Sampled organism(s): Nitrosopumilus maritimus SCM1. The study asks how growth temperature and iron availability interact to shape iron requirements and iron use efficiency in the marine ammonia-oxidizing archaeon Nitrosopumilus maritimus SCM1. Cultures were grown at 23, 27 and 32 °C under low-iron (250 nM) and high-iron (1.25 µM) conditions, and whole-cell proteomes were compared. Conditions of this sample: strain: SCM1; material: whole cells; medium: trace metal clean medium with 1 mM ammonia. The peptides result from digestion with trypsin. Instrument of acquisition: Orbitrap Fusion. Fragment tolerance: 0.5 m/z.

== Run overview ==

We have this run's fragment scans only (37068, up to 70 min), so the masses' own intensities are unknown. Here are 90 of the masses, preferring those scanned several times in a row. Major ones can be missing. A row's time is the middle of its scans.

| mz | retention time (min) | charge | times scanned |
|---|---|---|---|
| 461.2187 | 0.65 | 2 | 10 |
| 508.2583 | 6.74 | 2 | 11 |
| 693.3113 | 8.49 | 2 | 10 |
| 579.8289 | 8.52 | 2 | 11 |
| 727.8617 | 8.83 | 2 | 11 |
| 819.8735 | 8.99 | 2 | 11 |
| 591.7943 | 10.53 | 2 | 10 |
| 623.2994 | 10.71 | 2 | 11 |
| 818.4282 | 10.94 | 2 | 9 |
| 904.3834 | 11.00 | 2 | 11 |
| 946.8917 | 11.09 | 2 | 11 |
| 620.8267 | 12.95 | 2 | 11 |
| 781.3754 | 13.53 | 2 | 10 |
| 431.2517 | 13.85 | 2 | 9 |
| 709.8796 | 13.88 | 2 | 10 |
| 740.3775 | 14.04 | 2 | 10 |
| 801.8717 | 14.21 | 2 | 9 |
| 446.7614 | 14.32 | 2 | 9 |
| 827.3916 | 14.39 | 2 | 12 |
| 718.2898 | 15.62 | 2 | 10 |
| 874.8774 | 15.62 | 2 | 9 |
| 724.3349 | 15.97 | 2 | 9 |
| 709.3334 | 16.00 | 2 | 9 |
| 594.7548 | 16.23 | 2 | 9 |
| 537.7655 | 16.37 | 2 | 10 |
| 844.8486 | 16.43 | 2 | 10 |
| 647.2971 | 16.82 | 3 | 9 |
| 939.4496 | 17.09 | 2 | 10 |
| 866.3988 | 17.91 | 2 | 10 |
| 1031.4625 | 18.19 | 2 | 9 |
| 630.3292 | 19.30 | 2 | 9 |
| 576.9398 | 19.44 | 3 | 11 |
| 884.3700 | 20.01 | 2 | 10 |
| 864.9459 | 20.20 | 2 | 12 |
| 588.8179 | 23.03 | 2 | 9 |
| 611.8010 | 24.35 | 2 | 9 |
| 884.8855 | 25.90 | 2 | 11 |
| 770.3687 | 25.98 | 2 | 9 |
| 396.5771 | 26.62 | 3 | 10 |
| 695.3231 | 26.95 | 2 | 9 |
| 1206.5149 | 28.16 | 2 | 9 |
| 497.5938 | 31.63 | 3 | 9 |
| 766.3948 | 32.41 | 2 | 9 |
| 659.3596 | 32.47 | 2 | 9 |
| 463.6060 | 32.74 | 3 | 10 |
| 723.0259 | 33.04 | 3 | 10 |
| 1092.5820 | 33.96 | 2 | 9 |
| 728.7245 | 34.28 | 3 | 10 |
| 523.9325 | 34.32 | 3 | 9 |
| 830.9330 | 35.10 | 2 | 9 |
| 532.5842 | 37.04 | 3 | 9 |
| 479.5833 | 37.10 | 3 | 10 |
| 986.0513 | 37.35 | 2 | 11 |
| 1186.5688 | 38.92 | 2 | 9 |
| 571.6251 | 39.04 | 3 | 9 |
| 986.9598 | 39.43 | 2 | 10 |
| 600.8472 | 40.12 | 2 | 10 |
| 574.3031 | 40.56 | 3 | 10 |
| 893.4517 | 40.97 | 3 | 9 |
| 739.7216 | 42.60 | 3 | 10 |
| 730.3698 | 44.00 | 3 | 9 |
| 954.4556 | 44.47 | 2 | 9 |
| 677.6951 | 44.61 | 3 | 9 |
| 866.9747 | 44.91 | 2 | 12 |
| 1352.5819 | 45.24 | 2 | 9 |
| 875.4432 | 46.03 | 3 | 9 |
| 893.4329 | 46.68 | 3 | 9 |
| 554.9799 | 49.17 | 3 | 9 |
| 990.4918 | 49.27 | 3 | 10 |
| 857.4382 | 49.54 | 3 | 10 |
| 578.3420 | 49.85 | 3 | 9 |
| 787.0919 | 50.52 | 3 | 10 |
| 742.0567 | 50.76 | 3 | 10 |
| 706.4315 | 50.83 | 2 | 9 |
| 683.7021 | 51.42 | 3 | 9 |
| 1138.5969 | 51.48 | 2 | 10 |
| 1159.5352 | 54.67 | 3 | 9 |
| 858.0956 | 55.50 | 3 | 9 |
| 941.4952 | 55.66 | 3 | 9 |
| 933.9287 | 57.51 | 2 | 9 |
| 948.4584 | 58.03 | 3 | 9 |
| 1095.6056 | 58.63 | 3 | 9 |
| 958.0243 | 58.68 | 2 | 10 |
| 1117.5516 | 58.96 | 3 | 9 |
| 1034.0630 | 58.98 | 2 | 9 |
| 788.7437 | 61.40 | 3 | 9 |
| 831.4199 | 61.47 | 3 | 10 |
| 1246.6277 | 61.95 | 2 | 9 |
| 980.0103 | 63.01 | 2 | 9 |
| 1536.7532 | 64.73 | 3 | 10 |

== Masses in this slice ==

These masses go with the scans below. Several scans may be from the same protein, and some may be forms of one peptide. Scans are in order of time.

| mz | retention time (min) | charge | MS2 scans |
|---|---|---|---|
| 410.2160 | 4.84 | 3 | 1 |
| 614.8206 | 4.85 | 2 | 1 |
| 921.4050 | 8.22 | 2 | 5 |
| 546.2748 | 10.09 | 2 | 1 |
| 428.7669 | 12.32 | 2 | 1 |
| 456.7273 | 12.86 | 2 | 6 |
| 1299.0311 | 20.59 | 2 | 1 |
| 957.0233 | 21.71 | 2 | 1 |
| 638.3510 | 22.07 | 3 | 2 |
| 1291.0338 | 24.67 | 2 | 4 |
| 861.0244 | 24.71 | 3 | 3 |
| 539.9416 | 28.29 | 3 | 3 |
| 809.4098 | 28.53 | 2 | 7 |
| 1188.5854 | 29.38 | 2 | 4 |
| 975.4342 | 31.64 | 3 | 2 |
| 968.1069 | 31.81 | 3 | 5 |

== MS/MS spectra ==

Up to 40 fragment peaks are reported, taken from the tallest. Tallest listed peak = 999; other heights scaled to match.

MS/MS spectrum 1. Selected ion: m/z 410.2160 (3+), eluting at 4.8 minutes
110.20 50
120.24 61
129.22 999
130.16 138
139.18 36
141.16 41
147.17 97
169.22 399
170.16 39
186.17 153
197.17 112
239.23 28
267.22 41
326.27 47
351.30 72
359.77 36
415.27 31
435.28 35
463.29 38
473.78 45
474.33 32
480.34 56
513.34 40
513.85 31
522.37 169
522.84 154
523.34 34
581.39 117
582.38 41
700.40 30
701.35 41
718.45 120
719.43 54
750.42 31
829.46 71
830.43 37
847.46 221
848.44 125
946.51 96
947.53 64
Ion assignments: 147.17 y1 | 351.30 y3 | 480.34 y4 | 581.39 y5 | 718.45 y6 | 359.77 y6 2+ | 847.46 y7 | 946.51 y8 | 473.78 y8 2+ | 522.37 y9 2+ | 186.17 b2 | 129.22 y1-H2O | 463.29 y4-NH3 | 700.40 y6-H2O | 701.35 y6-NH3 | 829.46 y7-H2O | 415.27 y7-H2O 2+ | 513.34 y9-H2O 2+ | 169.22 b2-NH3 | 110.20 imm(H) | 120.24 imm(F) | 582.38 y5 13C | 719.43 y6 13C | 848.44 y7 13C | 947.53 y8 13C
Candidate: GKPVEHTEGFK
Probability: 0.99
Runners-up: -

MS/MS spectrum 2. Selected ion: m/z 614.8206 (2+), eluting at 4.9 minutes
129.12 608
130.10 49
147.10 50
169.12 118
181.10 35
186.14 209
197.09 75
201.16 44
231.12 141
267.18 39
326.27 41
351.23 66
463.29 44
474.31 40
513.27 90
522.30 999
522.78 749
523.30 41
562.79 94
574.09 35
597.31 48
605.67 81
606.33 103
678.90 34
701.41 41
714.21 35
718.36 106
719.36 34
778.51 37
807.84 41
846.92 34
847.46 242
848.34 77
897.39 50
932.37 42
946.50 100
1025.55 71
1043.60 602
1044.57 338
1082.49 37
Same neutral mass as scan 1, at another charge and at about the same time. The peaks in common include that scan's b2, y1, y3, y6, y7, y8 and y9 2+.
Ion assignments: 147.10 y1 | 351.23 y3 | 718.36 y6 | 847.46 y7 | 946.50 y8 | 1043.60 y9 | 522.30 y9 2+ | 186.14 b2 | 1082.49 b10 | 129.12 y1-H2O | 463.29 y4-NH3 | 701.41 y6-NH3 | 1025.55 y9-H2O | 513.27 y9-H2O 2+ | 169.12 b2-NH3 | 605.67 precursor-H2O 2+ | 719.36 y6 13C | 848.34 y7 13C | 1044.57 y9 13C
Candidate: GKPVEHTEGFK
Probability: 0.99
Runners-up: -

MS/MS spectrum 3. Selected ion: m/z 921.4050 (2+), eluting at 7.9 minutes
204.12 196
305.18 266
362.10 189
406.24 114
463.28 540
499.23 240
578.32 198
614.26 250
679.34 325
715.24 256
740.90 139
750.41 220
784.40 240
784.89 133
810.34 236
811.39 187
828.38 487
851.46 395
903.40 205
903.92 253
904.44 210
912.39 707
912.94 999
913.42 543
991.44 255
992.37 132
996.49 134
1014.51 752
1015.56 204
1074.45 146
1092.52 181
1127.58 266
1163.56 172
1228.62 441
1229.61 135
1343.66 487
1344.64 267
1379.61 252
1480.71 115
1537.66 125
Ion assignments: 204.12 y2 | 305.18 y3 | 406.24 y4 | 463.28 y5 | 578.32 y6 | 679.34 y7 | 750.41 y8 | 851.46 y9 | 1014.51 y10 | 1127.58 y11 | 1228.62 y12 | 1343.66 y13 | 1480.71 y14 | 740.90 y14 2+ | 784.40 y15 2+ | 362.10 b3 | 499.23 b4 | 614.26 b5 | 715.24 b6 | 828.38 b7 | 991.44 b8 | 1092.52 b9 | 1163.56 b10 | 1379.61 b12 | 1537.66 b14 | 996.49 y10-H2O | 810.34 b7-H2O | 1074.45 b9-H2O | 912.39 precursor-H2O 2+ | 992.37 b8 13C | 1015.56 y10 13C | 1229.61 y12 13C | 1344.64 y13 13C
Candidate: C[+57.0215]NSHDTIYTATDGTTGK
Probability: 0.99
Runners-up: -

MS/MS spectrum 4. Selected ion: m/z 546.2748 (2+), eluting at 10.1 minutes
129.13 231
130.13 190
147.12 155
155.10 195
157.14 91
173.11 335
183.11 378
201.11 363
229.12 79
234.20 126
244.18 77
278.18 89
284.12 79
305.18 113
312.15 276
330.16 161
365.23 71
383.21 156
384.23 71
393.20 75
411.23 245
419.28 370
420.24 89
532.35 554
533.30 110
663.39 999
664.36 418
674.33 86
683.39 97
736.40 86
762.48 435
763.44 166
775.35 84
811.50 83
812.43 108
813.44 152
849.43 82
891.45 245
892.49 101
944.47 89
Ion assignments: 147.12 y1 | 234.20 y2 | 305.18 y3 | 419.28 y4 | 532.35 y5 | 663.39 y6 | 762.48 y7 | 891.45 y8 | 201.11 b2 | 330.16 b3 | 129.13 y1-H2O | 944.47 y9-H2O | 183.11 b2-H2O | 312.15 b3-H2O | 411.23 b4-H2O | 173.11 a2 | 420.24 y4 13C | 533.30 y5 13C | 664.36 y6 13C | 763.44 y7 13C | 892.49 y8 13C
Candidate: EAEVMINASK
Probability: 0.99
Runners-up: -

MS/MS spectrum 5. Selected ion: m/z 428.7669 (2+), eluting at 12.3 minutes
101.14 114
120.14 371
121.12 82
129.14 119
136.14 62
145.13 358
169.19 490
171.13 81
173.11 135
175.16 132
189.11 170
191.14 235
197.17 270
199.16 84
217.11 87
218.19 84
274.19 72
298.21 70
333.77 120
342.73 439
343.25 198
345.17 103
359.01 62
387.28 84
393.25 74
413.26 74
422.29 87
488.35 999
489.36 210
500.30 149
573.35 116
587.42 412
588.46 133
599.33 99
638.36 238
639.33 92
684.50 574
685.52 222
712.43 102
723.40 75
Ion assignments: 175.16 y1 | 274.19 y2 | 387.28 y3 | 488.35 y4 | 587.42 y5 | 684.50 y6 | 342.73 y6 2+ | 173.11 b2 | 145.13 a2 | 489.36 y4 13C | 588.46 y5 13C | 685.52 y6 13C
Candidate: TAPVTLVR
Probability: 0.99
Runners-up: -

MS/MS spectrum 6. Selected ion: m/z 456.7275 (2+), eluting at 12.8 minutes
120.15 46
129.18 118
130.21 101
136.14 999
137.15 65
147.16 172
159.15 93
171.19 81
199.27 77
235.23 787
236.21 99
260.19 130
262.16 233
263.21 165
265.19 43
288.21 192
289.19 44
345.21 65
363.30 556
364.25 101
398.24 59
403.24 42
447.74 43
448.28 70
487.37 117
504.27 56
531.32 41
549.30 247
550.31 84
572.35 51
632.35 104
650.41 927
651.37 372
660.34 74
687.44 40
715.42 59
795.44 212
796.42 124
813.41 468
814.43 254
Ion assignments: 147.16 y1 | 262.16 y2 | 363.30 y3 | 549.30 y4 | 650.41 y5 | 813.41 y6 | 263.21 b2 | 364.25 b3 | 129.18 y1-H2O | 345.21 y3-H2O | 531.32 y4-H2O | 632.35 y5-H2O | 795.44 y6-H2O | 398.24 y6-H2O 2+ | 235.23 a2 | 447.74 precursor-H2O 2+ | 136.14 imm(Y) | 159.15 imm(W) | 814.43 y6 13C
Candidate: VYTWTDK
Probability: 0.99
Runners-up: -

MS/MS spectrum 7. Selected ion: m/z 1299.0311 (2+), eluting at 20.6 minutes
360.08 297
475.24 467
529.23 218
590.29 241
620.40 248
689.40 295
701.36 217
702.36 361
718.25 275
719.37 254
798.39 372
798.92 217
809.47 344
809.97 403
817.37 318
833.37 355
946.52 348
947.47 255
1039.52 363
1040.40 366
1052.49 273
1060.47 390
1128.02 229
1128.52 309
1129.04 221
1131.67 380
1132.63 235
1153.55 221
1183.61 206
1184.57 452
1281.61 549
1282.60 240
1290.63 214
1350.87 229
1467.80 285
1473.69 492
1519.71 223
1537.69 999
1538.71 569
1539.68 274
Ion assignments: 689.40 y6 | 1052.49 y9 | 1537.69 y14 | 1128.02 y20 2+ | 702.36 b6 | 817.37 b7 | 946.52 b8 | 1060.47 b9 | 1519.71 y14-H2O | 947.47 b8 13C | 1538.71 y14 13C
Candidate: INDPDFDENPSGEDTM[+15.9949]DQDDALK
Probability: 0.90
Runners-up: -

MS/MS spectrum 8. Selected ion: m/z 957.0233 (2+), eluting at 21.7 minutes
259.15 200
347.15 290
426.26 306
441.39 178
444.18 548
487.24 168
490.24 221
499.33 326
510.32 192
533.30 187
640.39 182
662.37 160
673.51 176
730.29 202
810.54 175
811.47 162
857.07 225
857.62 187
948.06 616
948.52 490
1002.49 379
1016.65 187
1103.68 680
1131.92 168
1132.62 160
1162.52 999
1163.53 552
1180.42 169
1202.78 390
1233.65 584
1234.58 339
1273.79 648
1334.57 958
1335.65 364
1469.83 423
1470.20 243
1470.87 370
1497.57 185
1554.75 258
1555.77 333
Ion assignments: 1016.65 y11 | 1103.68 y12 | 1202.78 y13 | 1273.79 y14 | 1469.83 y16 | 857.07 y18 2+ | 444.18 b4 | 640.39 b6 | 810.54 b8 | 426.26 b4-H2O | 948.06 precursor-H2O 2+
Candidate: EAKDPVAVSGSVSAGQIGLK
Probability: 0.90
Runners-up: -

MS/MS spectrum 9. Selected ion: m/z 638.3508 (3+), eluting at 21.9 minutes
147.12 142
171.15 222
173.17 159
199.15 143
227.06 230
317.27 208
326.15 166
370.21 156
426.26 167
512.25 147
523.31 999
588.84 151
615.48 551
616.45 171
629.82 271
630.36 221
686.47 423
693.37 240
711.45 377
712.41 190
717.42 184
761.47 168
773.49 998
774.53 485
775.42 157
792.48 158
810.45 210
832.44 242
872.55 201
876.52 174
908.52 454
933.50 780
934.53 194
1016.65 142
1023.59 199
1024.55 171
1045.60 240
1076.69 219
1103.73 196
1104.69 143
The same neutral mass as scan 8, at another charge and at about the same time. Recurring here: that scan's b8, y11 and y12.
Ion assignments: 147.12 y1 | 317.27 y3 | 615.48 y6 | 686.47 y7 | 773.49 y8 | 872.55 y9 | 1016.65 y11 | 1103.73 y12 | 711.45 b7 | 810.45 b8 | 426.26 b4-H2O | 523.31 b5-H2O | 693.37 b7-H2O | 792.48 b8-H2O | 1023.59 b11-H2O | 173.17 a2 | 616.45 y6 13C | 712.41 b7 13C | 774.53 y8 13C | 1104.69 y12 13C
Candidate: EAKDPVAVSGSVSAGQIGLK
Probability: 0.99
Runners-up: -

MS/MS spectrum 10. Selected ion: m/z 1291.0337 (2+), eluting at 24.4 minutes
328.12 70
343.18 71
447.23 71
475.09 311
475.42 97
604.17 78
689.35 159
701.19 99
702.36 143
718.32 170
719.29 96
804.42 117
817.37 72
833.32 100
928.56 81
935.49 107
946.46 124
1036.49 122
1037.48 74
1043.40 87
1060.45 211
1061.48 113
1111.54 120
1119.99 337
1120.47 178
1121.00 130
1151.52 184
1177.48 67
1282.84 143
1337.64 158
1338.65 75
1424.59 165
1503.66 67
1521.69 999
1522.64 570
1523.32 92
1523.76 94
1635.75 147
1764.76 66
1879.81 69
Against scan 7, this peptide measures about 15.99 Da lighter. Recurring here: that scan's b6, b7, b8, b9 and y6. Shifted by that mass, divided by the ion's charge: scan 7's y9 to 1036.49, y14 to 1521.69, y20 2+ to 1119.99.
Ion assignments: 689.35 y6 | 804.42 y7 | 935.49 y8 | 1036.49 y9 | 1151.52 y10 | 1337.64 y12 | 1424.59 y13 | 1521.69 y14 | 1635.75 y15 | 1764.76 y16 | 1879.81 y17 | 1119.99 y20 2+ | 1177.48 y21 2+ | 343.18 b3 | 702.36 b6 | 817.37 b7 | 946.46 b8 | 1060.45 b9 | 1503.66 y14-H2O | 928.56 b8-H2O | 1043.40 b9-NH3 | 1282.84 precursor-NH3 2+ | 1037.48 y9 13C | 1061.48 b9 13C | 1338.65 y12 13C | 1522.64 y14 13C
Candidate: INDPDFDENPSGEDTMDQDDALK
Probability: 0.99
Runners-up: -

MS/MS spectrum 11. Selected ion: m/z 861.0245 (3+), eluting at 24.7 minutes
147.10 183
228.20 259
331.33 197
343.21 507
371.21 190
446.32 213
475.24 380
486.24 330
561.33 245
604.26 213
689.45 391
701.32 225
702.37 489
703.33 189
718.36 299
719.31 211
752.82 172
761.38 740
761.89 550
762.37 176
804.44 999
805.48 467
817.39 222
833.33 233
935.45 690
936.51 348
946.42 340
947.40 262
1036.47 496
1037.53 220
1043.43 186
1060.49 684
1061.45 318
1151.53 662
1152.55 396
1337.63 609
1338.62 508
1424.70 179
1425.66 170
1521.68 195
The same neutral mass as scan 10, at another charge and at about the same time. Shared peaks include that scan's y6, y7, y8, y9, y10, y12, y13 and y14.
Ion assignments: 147.10 y1 | 331.33 y3 | 446.32 y4 | 561.33 y5 | 689.45 y6 | 804.44 y7 | 935.45 y8 | 1036.47 y9 | 1151.53 y10 | 1337.63 y12 | 1424.70 y13 | 1521.68 y14 | 761.38 y14 2+ | 228.20 b2 | 343.21 b3 | 702.37 b6 | 817.39 b7 | 946.42 b8 | 1060.49 b9 | 1043.43 b9-NH3 | 703.33 b6 13C | 805.48 y7 13C | 936.51 y8 13C | 947.40 b8 13C | 1037.53 y9 13C | 1061.45 b9 13C | 1152.55 y10 13C | 1338.62 y12 13C | 1425.66 y13 13C
Candidate: INDPDFDENPSGEDTMDQDDALK
Probability: 0.99
Runners-up: -

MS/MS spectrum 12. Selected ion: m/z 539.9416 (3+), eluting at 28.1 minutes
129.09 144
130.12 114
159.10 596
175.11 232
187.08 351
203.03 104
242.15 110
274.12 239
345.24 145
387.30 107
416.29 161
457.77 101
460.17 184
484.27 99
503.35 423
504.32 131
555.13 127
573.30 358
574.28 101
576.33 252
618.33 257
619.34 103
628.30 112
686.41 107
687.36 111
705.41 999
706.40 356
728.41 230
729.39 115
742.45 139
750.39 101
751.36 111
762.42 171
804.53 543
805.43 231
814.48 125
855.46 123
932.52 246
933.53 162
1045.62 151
Ion assignments: 175.11 y1 | 345.24 y3 | 416.29 y4 | 503.35 y5 | 618.33 y6 | 705.41 y7 | 804.53 y8 | 932.52 y9 | 1045.62 y10 | 187.08 b2 | 274.12 b3 | 460.17 b5 | 573.30 b6 | 686.41 b7 | 814.48 b8 | 687.36 y7-H2O | 628.30 b13-H2O 2+ | 159.10 a2 | 504.32 y5 13C | 574.28 b6 13C | 619.34 y6 13C | 706.40 y7 13C | 805.43 y8 13C | 933.53 y9 13C
Candidate: DASGEIIQVSDSAGIR
Probability: 0.99
Runners-up: -

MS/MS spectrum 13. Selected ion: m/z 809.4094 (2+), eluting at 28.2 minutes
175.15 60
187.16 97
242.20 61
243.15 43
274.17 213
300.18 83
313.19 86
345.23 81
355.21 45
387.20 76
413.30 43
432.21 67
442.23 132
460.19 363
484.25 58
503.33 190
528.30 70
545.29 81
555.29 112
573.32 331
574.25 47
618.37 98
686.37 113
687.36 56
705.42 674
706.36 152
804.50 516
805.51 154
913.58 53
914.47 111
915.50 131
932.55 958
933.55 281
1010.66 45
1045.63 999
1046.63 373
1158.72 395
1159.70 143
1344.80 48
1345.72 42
Same neutral mass as scan 12, in a different charge state and at about the same time. Shared peaks include that scan's y1, y3, y5, y6, y7, y8, y9 and y10.
Ion assignments: 175.15 y1 | 345.23 y3 | 503.33 y5 | 618.37 y6 | 705.42 y7 | 804.50 y8 | 932.55 y9 | 1045.63 y10 | 1158.72 y11 | 1344.80 y13 | 187.16 b2 | 274.17 b3 | 460.19 b5 | 573.32 b6 | 686.37 b7 | 913.58 b9 | 914.47 y9-H2O | 915.50 y9-NH3 | 313.19 b4-H2O | 442.23 b5-H2O | 555.29 b6-H2O | 432.21 a5 | 545.29 a6 | 574.25 b6 13C | 706.36 y7 13C | 805.51 y8 13C | 933.55 y9 13C | 1046.63 y10 13C | 1159.70 y11 13C | 1345.72 y13 13C
Candidate: DASGEIIQVSDSAGIR
Probability: 0.99
Runners-up: -

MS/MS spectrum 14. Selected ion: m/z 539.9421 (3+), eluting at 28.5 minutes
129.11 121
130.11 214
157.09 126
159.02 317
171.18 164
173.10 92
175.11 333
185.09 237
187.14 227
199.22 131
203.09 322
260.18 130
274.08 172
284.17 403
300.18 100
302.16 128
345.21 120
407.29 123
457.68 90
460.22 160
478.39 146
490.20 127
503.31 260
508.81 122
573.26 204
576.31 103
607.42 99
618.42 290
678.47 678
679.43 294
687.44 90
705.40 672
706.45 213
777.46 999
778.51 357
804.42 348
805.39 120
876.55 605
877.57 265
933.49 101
The same neutral mass as scan 13, at another charge and at about the same time. Recurring here: that scan's b5, b6, y1, y3, y5, y6, y7 and y8.
Ion assignments: 175.11 y1 | 345.21 y3 | 173.10 y3 2+ | 503.31 y5 | 618.42 y6 | 705.40 y7 | 804.42 y8 | 187.14 b2 | 274.08 b3 | 460.22 b5 | 573.26 b6 | 157.09 y1-H2O | 687.44 y7-H2O | 159.02 a2 | 457.68 b9 2+ or y9-H2O 2+ | 706.45 y7 13C | 805.39 y8 13C
Candidate: DASGEIIQVSDSAGIR
Probability: 0.99
Runners-up: -

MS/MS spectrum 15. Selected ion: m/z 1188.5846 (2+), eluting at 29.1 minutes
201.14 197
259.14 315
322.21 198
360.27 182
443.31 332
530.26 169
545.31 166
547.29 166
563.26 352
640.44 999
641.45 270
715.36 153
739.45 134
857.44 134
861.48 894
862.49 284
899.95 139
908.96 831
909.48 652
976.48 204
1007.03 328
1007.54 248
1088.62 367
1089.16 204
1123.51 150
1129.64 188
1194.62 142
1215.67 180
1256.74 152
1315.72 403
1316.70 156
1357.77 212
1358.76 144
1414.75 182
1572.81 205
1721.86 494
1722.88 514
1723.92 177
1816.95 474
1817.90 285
Ion assignments: 443.31 y4 | 530.26 y5 | 715.36 y7 | 857.44 y9 | 1129.64 y12 | 1315.72 y14 | 1414.75 y15 | 1572.81 y17 | 1816.95 y19 | 908.96 y19 2+ | 1007.03 y21 2+ | 1088.62 y22 2+ | 201.14 b2 | 861.48 b8 | 899.95 y19-H2O 2+ | 862.49 b8 13C | 1817.90 y19 13C
Candidate: TVYPVPFGTVGESNAAANASPNGR
Probability: 0.99
Runners-up: -

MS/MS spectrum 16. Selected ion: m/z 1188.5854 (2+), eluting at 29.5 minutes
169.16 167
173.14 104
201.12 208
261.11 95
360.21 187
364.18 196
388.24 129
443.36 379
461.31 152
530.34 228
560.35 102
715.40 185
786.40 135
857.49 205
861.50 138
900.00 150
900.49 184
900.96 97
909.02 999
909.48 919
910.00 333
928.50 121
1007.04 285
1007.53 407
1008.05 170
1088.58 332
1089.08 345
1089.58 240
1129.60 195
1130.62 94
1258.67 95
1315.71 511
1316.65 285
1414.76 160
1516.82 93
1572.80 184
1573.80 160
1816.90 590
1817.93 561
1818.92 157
The same precursor as scan 15 and at about the same time. The peaks in common include scan 15's y12, y14, y15, y17, y19, y19 2+, y21 2+ and y22 2+.
Ion assignments: 443.36 y4 | 530.34 y5 | 715.40 y7 | 857.49 y9 | 928.50 y10 | 1129.60 y12 | 1258.67 y13 | 1315.71 y14 | 1414.76 y15 | 1572.80 y17 | 1816.90 y19 | 909.02 y19 2+ | 1007.04 y21 2+ | 1088.58 y22 2+ | 201.12 b2 | 364.18 b3 | 461.31 b4 | 560.35 b5 | 861.50 b8 | 900.00 y19-H2O 2+ | 173.14 a2 | 786.40 y8 or b7-H2O | 1130.62 y12 13C | 1316.65 y14 13C | 1817.93 y19 13C
Candidate: TVYPVPFGTVGESNAAANASPNGR
Probability: 0.99
Runners-up: -

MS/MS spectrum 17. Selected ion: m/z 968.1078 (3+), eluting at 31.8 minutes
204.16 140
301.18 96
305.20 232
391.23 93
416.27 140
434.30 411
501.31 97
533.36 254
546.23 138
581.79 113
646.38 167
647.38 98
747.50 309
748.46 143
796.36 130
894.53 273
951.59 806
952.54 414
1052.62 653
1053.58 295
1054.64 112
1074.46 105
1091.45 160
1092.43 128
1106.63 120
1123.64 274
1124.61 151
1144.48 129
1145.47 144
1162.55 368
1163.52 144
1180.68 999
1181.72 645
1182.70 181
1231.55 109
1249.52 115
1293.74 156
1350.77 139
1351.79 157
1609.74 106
Ion assignments: 204.16 y2 | 305.20 y3 | 434.30 y4 | 533.36 y5 | 646.38 y6 | 747.50 y7 | 894.53 y8 | 951.59 y9 | 1052.62 y10 | 1123.64 y11 | 1180.68 y12 | 1293.74 y13 | 1350.77 y14 | 301.18 b3 | 1091.45 b10 | 546.23 b10 2+ | 1162.55 b11 | 1249.52 b12 | 1609.74 b16 | 416.27 y4-H2O | 1106.63 y11-NH3 | 1074.46 b10-NH3 | 1144.48 b11-H2O | 1145.47 b11-NH3 | 1231.55 b12-H2O | 796.36 b16-H2O 2+ | 748.46 y7 13C | 952.54 y9 13C | 1053.58 y10 13C | 1092.43 b10 13C | 1124.61 y11 13C | 1163.52 b11 13C | 1181.72 y12 13C
Candidate: TAQGTC[+57.0215]DDNQASSDTGLGATGFTLVETGK
Probability: 0.99
Runners-up: -

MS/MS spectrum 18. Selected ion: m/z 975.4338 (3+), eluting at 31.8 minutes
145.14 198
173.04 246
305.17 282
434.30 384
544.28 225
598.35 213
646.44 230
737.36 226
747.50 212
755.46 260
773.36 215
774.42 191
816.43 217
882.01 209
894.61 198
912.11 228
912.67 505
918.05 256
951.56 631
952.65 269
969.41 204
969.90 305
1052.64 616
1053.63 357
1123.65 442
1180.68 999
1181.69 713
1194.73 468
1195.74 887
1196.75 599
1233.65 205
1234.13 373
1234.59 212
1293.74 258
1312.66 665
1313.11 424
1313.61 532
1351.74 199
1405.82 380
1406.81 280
Compared with scan 17, this peptide measures about 21.98 Da heavier. The peaks in common include scan 17's y6, y7, y8, y9, y10, y11, y12 and y13.
Ion assignments: 305.17 y3 | 434.30 y4 | 646.44 y6 | 747.50 y7 | 894.61 y8 | 951.56 y9 | 1052.64 y10 | 1123.65 y11 | 1180.68 y12 | 1293.74 y13 | 882.01 y18 2+ | 1233.65 y24 2+ | 1312.66 y26 2+ | 173.04 b2 | 737.36 b14 2+ | 816.43 b16 2+ | 145.14 a2 | 969.41 precursor-H2O 3+ | 952.65 y9 13C | 1053.63 y10 13C | 1181.69 y12 13C
Candidate: TAQGTC[+57.0215]DDNQASSDTGLGATGFTLVETGK and a sodium ion in place of a proton (+21.982 Da), position not fixed by the fragments
Probability: 0.90
Runners-up: -

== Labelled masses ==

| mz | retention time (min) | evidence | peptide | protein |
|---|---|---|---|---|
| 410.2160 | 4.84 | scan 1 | GKPVEHTEGFK | Glycosyl transferase family 4 (A9A312) |
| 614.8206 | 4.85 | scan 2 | GKPVEHTEGFK | Glycosyl transferase family 4 (A9A312) |
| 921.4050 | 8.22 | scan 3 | C[+57.0215]NSHDTIYTATDGTTGK | Uncharacterized protein (A9A5U2) |
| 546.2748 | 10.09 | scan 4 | EAEVMINASK | Uncharacterized protein (A9A619) |
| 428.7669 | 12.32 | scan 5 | TAPVTLVR | Glycosyl transferase family 4 (A9A312) |
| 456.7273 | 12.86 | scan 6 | VYTWTDK | Uncharacterized protein (A9A5U2) |
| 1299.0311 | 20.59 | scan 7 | INDPDFDENPSGEDTM[+15.9949]DQDDALK | Uncharacterized protein (A9A5U2) |
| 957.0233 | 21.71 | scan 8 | EAKDPVAVSGSVSAGQIGLK | Uncharacterized protein (A9A5U2) |
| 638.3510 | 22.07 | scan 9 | EAKDPVAVSGSVSAGQIGLK | Uncharacterized protein (A9A5U2) |
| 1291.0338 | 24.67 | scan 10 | INDPDFDENPSGEDTMDQDDALK | Uncharacterized protein (A9A5U2) |
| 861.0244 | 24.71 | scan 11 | INDPDFDENPSGEDTMDQDDALK | Uncharacterized protein (A9A5U2) |
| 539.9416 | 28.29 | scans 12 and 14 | DASGEIIQVSDSAGIR | Uncharacterized protein (A9A5U2) |
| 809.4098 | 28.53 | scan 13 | DASGEIIQVSDSAGIR | Uncharacterized protein (A9A5U2) |
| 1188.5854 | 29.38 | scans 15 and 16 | TVYPVPFGTVGESNAAANASPNGR | Uncharacterized protein (A9A5U2) |
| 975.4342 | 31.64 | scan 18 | TAQGTC[+57.0215]DDNQASSDTGLGATGFTLVETGK with a sodium ion in place of a proton (+21.982 Da) (unlocalised) | Uncharacterized protein (A9A5U2) |
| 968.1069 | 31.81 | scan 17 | TAQGTC[+57.0215]DDNQASSDTGLGATGFTLVETGK | Uncharacterized protein (A9A5U2) |

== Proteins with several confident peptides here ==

- Scans 1, 2 and 5: 2 peptides of Glycosyl transferase family 4 (Nmar_0244, A9A312). These scans cover residues 266-276 and 284-291 of its 330 residues.
- Scans 3, 6, 7, 8, 9, 10, 11, 12, 13, 14, 15, 16, 17 and 18: 7 peptides of Uncharacterized protein (Nmar_1201, A9A5U2). These scans cover residues 196-215, 901-929, 969-984, 995-1018, 1049-1071, 1140-1156 and 1349-1355 of its 1708 residues.